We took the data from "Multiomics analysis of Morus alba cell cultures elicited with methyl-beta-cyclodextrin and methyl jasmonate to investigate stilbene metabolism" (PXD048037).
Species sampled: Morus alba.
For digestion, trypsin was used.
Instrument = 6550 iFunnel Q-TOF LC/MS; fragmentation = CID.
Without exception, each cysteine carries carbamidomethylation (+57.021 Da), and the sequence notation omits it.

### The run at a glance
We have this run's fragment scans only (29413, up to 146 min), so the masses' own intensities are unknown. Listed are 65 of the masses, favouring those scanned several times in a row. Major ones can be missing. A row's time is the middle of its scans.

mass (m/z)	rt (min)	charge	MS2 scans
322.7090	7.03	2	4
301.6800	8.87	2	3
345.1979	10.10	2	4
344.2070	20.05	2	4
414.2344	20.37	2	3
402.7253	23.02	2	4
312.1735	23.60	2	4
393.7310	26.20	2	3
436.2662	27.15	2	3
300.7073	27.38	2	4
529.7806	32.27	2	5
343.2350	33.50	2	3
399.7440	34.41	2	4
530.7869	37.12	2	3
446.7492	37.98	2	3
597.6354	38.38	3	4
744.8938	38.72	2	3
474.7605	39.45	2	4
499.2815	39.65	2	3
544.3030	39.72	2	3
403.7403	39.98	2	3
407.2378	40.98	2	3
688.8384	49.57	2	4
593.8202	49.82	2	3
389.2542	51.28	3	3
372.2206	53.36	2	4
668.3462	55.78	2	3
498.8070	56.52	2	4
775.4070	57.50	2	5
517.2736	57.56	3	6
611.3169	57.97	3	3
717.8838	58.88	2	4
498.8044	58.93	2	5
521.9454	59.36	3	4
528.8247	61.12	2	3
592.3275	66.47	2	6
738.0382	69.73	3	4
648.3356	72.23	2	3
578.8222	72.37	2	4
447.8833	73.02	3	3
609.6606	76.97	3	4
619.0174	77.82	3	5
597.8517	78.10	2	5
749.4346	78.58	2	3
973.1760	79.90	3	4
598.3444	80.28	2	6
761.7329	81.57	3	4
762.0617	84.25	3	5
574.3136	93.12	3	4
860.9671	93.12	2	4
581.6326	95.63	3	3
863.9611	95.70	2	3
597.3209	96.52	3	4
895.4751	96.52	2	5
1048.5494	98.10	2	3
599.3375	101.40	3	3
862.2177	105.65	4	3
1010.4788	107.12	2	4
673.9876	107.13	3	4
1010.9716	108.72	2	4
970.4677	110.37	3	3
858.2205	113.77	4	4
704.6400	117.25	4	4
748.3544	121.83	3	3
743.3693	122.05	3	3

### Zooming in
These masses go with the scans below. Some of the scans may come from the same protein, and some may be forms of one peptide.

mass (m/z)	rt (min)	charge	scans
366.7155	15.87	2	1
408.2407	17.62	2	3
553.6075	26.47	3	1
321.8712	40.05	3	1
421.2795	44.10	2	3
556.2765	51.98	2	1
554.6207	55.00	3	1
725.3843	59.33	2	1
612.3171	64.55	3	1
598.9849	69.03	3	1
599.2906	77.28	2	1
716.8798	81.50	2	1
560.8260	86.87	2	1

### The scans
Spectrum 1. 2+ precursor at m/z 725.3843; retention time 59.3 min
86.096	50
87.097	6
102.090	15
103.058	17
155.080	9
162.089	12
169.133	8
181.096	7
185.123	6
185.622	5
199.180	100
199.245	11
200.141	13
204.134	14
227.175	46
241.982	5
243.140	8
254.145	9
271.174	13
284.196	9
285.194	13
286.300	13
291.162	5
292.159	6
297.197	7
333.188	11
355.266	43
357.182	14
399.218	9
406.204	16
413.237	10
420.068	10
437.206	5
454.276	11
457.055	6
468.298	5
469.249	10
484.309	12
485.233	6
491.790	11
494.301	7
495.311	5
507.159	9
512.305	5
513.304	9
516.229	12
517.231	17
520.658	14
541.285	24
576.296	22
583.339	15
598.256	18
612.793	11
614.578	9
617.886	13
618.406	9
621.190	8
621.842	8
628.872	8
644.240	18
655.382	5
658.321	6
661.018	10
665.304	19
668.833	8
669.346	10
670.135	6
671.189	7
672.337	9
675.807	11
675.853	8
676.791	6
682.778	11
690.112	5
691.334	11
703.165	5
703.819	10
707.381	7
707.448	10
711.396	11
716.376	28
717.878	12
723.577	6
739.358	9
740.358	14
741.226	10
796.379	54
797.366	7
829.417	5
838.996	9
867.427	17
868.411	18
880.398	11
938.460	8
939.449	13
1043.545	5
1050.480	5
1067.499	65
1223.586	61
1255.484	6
Best hit: LIGVEAAGYGLDSGK
P(correct): 0.99
Annotation: 86.10 [Imm-L/I], 199.18 [a2], 204.13 [y2], 227.18 [b2], 284.20 [b3], 291.16 [y3], 484.31 [a5], 494.30 [b5-H2O], 512.31 [b5], 576.30 [y6], 583.34 [b6], 668.83 [y14^2], 711.40 [b8], 716.38 [precursor-H2O^2], 739.36 [y7], 796.38 [y8], 867.43 [y9], 938.46 [y10], 1050.48 [y11-NH3], 1067.50 [y11], 1223.59 [y13]

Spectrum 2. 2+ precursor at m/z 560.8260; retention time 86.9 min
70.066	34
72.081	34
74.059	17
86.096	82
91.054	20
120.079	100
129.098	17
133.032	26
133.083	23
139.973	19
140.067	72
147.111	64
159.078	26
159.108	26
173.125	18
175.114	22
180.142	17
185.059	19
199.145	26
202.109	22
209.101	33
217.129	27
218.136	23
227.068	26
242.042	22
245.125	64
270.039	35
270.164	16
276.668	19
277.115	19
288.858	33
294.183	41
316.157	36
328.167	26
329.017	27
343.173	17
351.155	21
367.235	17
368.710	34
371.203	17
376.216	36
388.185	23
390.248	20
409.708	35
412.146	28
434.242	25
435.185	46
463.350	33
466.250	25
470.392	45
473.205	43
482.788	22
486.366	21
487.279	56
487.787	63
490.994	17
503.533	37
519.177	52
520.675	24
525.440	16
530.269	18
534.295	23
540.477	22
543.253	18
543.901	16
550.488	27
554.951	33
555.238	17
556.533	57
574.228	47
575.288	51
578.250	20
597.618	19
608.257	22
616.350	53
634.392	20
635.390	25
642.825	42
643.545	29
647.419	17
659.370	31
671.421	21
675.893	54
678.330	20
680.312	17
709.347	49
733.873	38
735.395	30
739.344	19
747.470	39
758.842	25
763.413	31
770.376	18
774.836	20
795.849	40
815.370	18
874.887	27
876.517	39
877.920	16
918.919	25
Best hit: FPELVLQFK
P(correct): 0.55
Annotation: 70.07 [Imm-P], 72.08 [Imm-V], 86.10 [Imm-L/I], 120.08 [Imm-F], 147.11 [y1], 217.13 [a2], 245.13 [b2], 294.18 [y2], 487.28 [y8^2], 634.39 [y5], 747.47 [y6], 876.52 [y7]

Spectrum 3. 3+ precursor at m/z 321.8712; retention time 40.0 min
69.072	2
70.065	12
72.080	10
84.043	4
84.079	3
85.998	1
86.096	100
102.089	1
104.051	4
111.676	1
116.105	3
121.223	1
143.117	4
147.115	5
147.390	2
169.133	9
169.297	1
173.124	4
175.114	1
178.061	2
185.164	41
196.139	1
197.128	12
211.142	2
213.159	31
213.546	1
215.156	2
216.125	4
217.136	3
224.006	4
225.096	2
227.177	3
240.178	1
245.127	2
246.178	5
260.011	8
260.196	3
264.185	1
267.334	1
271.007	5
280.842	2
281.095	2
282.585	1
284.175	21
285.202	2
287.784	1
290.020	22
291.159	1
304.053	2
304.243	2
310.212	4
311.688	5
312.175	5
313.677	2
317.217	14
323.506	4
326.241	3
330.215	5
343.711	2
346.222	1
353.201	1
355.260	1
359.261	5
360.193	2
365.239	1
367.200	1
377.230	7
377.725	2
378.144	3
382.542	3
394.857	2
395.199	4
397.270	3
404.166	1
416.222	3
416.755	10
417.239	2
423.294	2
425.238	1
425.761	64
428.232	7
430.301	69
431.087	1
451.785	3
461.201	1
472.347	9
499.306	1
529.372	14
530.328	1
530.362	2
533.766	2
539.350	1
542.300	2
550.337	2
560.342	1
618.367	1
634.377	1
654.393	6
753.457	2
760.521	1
Best hit: IPVLLHSGK
P(correct): 0.90
Annotation: 70.07 [Imm-P], 72.08 [Imm-V], 86.10 [Imm-L/I], 147.12 [y1], 211.14 [b2], 284.18 [y8^3], 310.21 [b3], 326.24 [internal VLL], 377.23 [y7^2], 416.76 [y8-H2O^2], 423.29 [b4], 425.76 [y8^2], 428.23 [y4], 654.39 [y6], 753.46 [y7]

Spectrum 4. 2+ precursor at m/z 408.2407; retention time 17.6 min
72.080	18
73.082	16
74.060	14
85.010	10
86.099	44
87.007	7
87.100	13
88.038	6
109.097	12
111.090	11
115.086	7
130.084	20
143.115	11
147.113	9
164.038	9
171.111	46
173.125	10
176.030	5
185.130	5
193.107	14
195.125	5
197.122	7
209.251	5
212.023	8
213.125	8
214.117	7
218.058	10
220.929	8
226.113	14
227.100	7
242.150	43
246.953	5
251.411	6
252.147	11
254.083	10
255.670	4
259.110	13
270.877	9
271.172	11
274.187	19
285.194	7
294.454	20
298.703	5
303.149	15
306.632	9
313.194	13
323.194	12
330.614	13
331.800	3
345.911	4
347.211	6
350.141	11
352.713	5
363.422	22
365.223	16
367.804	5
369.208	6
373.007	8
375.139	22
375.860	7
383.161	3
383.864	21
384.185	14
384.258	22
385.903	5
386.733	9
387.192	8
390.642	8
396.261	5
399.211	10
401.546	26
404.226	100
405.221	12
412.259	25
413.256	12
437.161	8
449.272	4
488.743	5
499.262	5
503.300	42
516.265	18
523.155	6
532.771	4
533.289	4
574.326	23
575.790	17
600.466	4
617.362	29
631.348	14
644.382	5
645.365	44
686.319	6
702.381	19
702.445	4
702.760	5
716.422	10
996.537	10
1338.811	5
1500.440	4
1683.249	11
Best hit: LGAAVGATR
P(correct): 0.98
Annotation: 72.08 [Imm-V], 74.06 [Imm-T], 86.10 [Imm-L/I], 171.11 [b2], 242.15 [b3], 252.15 [y5^2], 384.26 [a5], 387.19 [y4-NH3], 404.23 [y4], 412.26 [b5], 503.30 [y5], 574.33 [y6], 645.37 [y7], 702.38 [y8]

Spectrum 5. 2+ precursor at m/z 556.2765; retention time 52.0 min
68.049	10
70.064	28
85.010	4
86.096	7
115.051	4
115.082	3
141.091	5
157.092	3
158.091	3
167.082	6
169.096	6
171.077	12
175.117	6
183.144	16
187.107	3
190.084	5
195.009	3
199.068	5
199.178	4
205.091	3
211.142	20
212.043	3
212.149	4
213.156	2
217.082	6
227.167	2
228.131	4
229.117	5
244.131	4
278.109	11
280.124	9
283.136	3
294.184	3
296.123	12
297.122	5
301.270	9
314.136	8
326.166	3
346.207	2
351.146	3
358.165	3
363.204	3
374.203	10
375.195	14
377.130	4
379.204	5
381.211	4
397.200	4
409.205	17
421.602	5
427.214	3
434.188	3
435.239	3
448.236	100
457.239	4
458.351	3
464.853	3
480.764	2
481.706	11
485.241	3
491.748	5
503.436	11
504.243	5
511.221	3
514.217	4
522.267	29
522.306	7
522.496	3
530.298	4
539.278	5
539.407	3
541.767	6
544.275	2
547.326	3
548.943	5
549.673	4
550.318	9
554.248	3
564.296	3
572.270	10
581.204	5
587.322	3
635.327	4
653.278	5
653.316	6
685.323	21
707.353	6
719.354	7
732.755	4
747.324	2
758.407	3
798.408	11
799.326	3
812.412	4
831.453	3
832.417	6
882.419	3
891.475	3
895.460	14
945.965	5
Best hit: ESPLYFAER
P(correct): 0.99
Annotation: 70.06 [Imm-P], 86.10 [Imm-L/I], 158.09 [y1-NH3], 175.12 [y1], 199.07 [b2-H2O], 211.14 [internal PL], 217.08 [b2], 296.12 [b3-H2O], 314.14 [b3], 358.17 [y3-NH3], 374.20 [internal PLY], 375.20 [y3], 409.21 [b4-H2O], 427.21 [b4], 448.24 [y7^2], 491.75 [y8^2], 522.27 [y4], 572.27 [b5-H2O], 685.32 [y5], 798.41 [y6], 895.46 [y7]

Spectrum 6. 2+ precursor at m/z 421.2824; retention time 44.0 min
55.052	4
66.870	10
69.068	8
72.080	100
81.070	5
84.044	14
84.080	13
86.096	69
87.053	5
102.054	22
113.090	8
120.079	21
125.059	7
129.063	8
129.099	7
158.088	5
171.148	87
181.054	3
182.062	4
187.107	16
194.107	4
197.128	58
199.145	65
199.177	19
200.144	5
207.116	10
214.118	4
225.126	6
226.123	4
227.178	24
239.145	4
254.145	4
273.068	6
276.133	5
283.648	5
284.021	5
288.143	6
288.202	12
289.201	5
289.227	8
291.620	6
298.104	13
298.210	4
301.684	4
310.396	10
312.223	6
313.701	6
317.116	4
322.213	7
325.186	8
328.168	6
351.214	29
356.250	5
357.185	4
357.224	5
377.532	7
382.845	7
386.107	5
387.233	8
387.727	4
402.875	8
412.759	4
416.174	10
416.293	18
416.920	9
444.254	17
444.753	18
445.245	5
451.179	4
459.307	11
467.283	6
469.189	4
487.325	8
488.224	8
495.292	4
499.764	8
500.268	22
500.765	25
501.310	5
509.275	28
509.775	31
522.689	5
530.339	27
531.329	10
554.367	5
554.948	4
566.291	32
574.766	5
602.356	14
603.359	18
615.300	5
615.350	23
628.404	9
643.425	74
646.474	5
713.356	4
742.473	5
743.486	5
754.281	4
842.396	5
Best hit: VVIAK[Carbamyl]LR
P(correct): 0.80
Annotation: 72.08 [Imm-V], 86.10 [Imm-L/I], 171.15 [a2], 199.15 [b2], 288.20 [y2], 312.22 [b3], 313.70 [y5-NH3^2], 322.21 [y5^2], 459.31 [y3], 530.34 [y4], 554.37 [b5], 643.43 [y5]

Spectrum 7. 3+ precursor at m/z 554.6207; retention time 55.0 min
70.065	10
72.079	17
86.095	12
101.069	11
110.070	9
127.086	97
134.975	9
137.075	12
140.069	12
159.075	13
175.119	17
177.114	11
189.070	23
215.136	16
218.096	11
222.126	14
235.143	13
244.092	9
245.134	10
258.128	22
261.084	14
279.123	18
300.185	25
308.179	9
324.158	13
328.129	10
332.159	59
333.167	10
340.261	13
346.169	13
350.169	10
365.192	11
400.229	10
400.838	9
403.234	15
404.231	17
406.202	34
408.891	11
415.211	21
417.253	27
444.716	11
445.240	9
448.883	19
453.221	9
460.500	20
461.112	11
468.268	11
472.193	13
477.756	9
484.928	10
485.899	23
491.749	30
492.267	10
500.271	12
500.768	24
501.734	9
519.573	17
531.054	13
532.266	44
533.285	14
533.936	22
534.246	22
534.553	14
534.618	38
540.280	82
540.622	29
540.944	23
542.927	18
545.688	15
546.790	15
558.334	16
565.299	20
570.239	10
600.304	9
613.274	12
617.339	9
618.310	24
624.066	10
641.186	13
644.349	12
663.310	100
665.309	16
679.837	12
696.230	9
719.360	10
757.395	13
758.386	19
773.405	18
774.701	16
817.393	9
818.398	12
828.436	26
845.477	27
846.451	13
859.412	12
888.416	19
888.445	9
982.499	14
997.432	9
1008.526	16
Best hit: FRLPENAK[Carbamyl]MEEVR
P(correct): 0.90
Annotation: 70.07 [Imm-P], 72.08 [Imm-V], 86.10 [Imm-L/I], 175.12 [y1], 258.13 [y4-NH3^2], 332.16 [y5^2], 400.23 [b3-NH3], 403.23 [y3], 406.20 [b7-NH3^2], 417.25 [b3], 444.72 [y7-NH3^2], 453.22 [y7^2], 500.27 [b8^2], 501.73 [y8-NH3^2], 532.27 [y4], 663.31 [y5], 679.84 [y11^2], 757.40 [b6], 817.39 [y6-NH3], 828.44 [b7], 888.42 [y7-NH3], 982.50 [b8-NH3]

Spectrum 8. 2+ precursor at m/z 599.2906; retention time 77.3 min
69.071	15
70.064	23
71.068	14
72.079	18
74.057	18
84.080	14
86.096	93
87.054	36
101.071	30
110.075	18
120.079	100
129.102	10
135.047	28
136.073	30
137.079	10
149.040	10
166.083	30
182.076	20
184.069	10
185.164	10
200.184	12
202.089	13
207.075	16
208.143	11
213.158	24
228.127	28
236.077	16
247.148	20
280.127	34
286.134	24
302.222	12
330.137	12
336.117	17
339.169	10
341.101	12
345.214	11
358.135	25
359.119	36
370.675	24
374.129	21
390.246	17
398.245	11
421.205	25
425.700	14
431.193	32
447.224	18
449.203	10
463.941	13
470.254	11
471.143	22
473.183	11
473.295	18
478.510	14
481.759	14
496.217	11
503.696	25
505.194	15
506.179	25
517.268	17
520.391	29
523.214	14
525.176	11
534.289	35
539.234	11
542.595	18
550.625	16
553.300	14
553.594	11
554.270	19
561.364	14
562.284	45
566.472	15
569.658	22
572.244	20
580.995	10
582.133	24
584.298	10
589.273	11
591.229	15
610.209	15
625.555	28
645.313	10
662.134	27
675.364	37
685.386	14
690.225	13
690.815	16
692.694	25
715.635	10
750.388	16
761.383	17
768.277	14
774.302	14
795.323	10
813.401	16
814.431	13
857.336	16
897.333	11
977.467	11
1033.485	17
Best hit: LGDYLIDQNF
P(correct): 0.99
Annotation: 86.10 [Imm-L/I], 87.05 [Imm-N], 101.07 [Imm-Q], 120.08 [Imm-F], 136.07 [Imm-Y], 166.08 [y1], 280.13 [y2], 286.13 [b3], 336.12 [internal GDY], 358.14 [internal DQN], 421.21 [a4], 431.19 [b4-H2O], 449.20 [b4], 470.25 [internal LIDQ], 505.19 [y4-H2O], 506.18 [y4-NH3], 523.21 [y4], 534.29 [a5], 562.28 [b5], 675.36 [b6]

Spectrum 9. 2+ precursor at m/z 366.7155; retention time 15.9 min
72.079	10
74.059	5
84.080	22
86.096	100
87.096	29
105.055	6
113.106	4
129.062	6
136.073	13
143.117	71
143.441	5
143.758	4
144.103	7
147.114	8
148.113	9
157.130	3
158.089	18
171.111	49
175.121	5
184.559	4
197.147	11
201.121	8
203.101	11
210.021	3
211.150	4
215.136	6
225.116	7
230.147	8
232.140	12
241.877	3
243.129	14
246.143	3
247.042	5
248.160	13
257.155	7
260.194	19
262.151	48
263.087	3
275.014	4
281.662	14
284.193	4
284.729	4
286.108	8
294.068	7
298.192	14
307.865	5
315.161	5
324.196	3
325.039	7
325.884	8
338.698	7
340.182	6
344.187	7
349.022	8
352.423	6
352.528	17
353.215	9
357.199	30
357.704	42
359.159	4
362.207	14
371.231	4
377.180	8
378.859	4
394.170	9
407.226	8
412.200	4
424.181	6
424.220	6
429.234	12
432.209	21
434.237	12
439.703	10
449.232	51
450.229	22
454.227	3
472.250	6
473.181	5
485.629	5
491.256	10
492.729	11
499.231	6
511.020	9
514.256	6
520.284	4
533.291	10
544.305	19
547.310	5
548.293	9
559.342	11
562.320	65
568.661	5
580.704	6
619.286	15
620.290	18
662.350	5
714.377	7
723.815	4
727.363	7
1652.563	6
Best hit: GLISNTK
P(correct): 0.95
Annotation: 74.06 [Imm-T], 84.08 [Imm-K-NH3], 86.10 [Imm-L/I], 143.12 [a2], 147.11 [y1], 171.11 [b2], 201.12 [internal IS], 230.15 [y2-H2O], 248.16 [y2], 281.66 [y5^2], 284.19 [b3], 344.19 [y3-H2O], 353.22 [b4-H2O], 357.70 [precursor-H2O^2], 362.21 [y3], 371.23 [b4], 432.21 [y4-NH3], 449.23 [y4], 544.31 [y5-H2O], 562.32 [y5]

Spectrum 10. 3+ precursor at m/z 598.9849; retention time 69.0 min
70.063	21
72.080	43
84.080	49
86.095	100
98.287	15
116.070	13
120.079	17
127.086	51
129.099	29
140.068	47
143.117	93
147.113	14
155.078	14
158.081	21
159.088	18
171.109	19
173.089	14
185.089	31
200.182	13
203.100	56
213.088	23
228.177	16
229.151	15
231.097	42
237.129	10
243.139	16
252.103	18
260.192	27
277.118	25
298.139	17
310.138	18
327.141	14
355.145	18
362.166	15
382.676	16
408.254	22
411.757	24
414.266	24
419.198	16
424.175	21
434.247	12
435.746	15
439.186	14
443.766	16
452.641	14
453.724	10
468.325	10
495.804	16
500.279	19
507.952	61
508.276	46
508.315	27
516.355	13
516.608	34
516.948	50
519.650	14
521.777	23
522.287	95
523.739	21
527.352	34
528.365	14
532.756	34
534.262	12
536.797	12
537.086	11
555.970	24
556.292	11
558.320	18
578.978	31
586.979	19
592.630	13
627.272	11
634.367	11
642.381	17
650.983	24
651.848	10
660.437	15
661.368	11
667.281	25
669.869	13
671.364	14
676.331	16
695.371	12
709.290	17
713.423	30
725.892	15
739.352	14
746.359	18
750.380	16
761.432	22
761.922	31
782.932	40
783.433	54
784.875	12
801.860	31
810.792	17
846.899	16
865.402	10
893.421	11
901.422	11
Best hit: ETPEAHVFK[Carbamyl]ADLPGLK
P(correct): 0.90
Annotation: 70.06 [Imm-P], 72.08 [Imm-V], 84.08 [Imm-K-NH3], 86.10 [Imm-L/I], 120.08 [Imm-F], 147.11 [y1], 203.10 [a2], 213.09 [b2-H2O], 231.10 [b2], 260.19 [y2], 298.14 [internal PEA], 310.14 [b3-H2O], 382.68 [b7^2], 414.27 [y4], 434.25 [y8-NH3^2], 439.19 [b4-H2O], 522.29 [y14^3], 527.35 [y5], 532.76 [b9-H2O^2], 534.26 [internal PEAHV], 555.97 [y15^3], 634.37 [y11^2], 642.38 [y6], 661.37 [y12-NH3^2], 669.87 [y12^2], 713.42 [y7], 725.89 [y13-NH3^2], 746.36 [b7-H2O], 782.93 [y14^2], 783.43 [y14^2+i], 893.42 [b8-H2O]

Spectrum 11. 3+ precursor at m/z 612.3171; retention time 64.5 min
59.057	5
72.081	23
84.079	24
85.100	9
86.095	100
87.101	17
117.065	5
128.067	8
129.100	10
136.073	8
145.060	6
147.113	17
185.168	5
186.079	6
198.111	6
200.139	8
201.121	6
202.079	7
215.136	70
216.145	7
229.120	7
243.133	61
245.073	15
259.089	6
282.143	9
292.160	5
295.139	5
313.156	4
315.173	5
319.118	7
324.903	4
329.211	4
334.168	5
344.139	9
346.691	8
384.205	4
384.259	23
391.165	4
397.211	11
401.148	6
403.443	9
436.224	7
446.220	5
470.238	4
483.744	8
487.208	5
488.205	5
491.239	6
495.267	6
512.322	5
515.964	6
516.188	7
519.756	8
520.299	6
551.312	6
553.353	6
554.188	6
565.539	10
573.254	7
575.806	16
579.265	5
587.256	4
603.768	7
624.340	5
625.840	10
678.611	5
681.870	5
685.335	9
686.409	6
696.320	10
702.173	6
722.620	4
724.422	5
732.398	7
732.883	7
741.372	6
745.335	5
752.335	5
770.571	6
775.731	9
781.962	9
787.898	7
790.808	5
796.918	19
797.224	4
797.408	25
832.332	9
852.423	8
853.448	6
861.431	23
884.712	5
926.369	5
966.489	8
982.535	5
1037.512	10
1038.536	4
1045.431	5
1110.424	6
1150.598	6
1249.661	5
Best hit: LEEDVVIANLDADKYK
P(correct): 0.99
Annotation: 72.08 [Imm-V], 86.10 [Imm-L/I], 136.07 [Imm-Y], 147.11 [y1], 215.14 [a2], 243.13 [b2], 483.74 [y8^2], 487.21 [b4], 575.81 [y10^2], 624.34 [y5], 685.34 [b6], 732.40 [y13^2], 787.90 [y14-H2O^2], 796.92 [y14^2], 852.42 [y15-H2O^2], 861.43 [y15^2], 966.49 [y8], 1037.51 [y9], 1150.60 [y10], 1249.66 [y11]

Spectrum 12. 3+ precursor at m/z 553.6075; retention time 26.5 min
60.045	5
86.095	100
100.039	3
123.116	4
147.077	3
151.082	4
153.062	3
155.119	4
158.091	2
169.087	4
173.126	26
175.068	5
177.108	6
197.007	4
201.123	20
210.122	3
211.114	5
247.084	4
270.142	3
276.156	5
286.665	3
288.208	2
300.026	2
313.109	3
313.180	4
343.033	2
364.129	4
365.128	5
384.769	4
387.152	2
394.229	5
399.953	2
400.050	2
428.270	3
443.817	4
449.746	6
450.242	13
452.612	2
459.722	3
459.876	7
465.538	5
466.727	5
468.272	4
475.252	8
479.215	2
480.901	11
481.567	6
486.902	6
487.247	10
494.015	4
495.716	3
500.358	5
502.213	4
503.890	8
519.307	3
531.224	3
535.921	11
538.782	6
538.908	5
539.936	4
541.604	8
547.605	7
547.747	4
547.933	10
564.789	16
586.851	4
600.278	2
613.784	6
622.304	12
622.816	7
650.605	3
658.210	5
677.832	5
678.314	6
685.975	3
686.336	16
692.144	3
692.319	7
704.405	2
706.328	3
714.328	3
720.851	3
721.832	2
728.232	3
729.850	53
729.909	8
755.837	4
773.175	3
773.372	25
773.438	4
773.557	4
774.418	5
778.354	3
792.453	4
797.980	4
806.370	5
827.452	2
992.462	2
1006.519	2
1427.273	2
Best hit: LSSQDTERPDLGNAR
P(correct): 0.90
Annotation: 60.05 [Imm-S], 86.10 [Imm-L/I], 158.09 [y1-NH3], 173.13 [a2], 201.12 [b2], 270.14 [b3-H2O], 449.75 [y8^2], 486.90 [y13^3], 547.61 [precursor-H2O^3], 547.93 [precursor-NH3^3], 564.79 [y10^2], 622.30 [y11^2], 686.34 [y12^2], 720.85 [y13-H2O^2], 729.85 [y13^2], 773.37 [y14^2]

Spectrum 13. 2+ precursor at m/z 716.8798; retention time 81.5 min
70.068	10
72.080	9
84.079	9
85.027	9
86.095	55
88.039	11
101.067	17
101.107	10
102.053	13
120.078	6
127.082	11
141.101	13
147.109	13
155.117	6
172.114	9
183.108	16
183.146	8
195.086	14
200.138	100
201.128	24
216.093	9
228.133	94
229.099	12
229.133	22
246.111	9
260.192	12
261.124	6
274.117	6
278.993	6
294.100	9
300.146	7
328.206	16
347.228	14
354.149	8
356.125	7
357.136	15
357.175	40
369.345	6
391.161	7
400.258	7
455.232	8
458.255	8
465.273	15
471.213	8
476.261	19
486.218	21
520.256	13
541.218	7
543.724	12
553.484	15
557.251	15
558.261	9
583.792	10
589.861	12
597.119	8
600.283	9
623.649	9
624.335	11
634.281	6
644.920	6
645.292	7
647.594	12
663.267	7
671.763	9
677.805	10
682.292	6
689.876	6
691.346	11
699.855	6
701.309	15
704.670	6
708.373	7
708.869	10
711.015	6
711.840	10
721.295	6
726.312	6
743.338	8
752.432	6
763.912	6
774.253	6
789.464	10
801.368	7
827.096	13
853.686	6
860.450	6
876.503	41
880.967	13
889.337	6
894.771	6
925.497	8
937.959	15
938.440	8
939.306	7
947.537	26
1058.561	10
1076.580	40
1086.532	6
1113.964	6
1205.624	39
Best hit: NLEEASSILESLK
P(correct): 0.99
Annotation: 84.08 [Imm-K-NH3], 86.10 [Imm-L/I], 101.11 [Imm-K], 200.14 [a2], 228.13 [b2], 260.19 [y2], 347.23 [y3], 357.18 [b3], 458.26 [y4-H2O], 465.27 [y9-H2O^2], 486.22 [b4], 557.25 [b5], 708.37 [precursor-NH3^2], 708.87 [precursor-NH3^2+i], 789.46 [y7], 876.50 [y8], 947.54 [y9], 1058.56 [y10-H2O], 1076.58 [y10], 1086.53 [b10], 1205.62 [y11]

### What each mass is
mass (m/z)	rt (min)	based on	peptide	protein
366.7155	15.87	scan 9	GLISNTK	Putative S-adenosylmethionine-dependent methyltransferase (W9QWN6)
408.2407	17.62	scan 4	LGAAVGATR	Electron transfer flavoprotein alpha subunit C-terminal domain-containing protein (W9SFV2)
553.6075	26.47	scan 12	LSSQDTERPDLGNAR	Electron transfer flavoprotein alpha subunit C-terminal domain-containing protein (W9SFV2)
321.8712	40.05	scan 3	IPVLLHSGK	Glutathione S-transferase (W9RBX4)
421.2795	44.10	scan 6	VVIAK[Carbamyl]LR (uncertain)	Glutathione S-transferase (W9RBX4), if the peptide is right
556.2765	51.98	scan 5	ESPLYFAER	Tryptophan synthase (W9RBZ6)
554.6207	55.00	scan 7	FRLPENAK[Carbamyl]MEEVR	SHSP domain-containing protein (W9R7P7)
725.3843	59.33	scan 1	LIGVEAAGYGLDSGK	Tryptophan synthase (W9RBZ6)
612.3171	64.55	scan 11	LEEDVVIANLDADKYK	protein disulfide-isomerase (W9R6P5)
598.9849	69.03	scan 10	ETPEAHVFK[Carbamyl]ADLPGLK	SHSP domain-containing protein (W9R7P7)
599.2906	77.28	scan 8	LGDYLIDQNF	a variant or close relative of Profilin (W9R775)
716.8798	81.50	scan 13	NLEEASSILESLK	Putative S-adenosylmethionine-dependent methyltransferase (W9QWN6)
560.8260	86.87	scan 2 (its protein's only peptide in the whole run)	FPELVLQFK (uncertain)	Aspartic proteinase nepenthesin-2 (W9RXM8), if the peptide is right (rests on one peptide)

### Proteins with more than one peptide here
- Scans 1 and 5: 2 peptides of Tryptophan synthase (L484_017799, W9RBZ6, Morus notabilis). These scans cover residues 128-136 and 330-344 of its 552 residues.
- Scans 4 and 12: 2 peptides of Electron transfer flavoprotein alpha subunit C-terminal domain-containing protein (L484_000227, W9SFV2, Morus notabilis). These scans cover residues 46-60 and 85-93 of its 178 residues.
- Scans 7 and 10: 2 peptides of SHSP domain-containing protein (L484_000756, W9R7P7, Morus notabilis). These scans cover residues 55-70 and 115-127 of its 156 residues.
- Scans 9 and 13: 2 peptides of Putative S-adenosylmethionine-dependent methyltransferase (L484_019320, W9QWN6, Morus notabilis). These scans cover residues 228-234 and 311-323 of its 349 residues.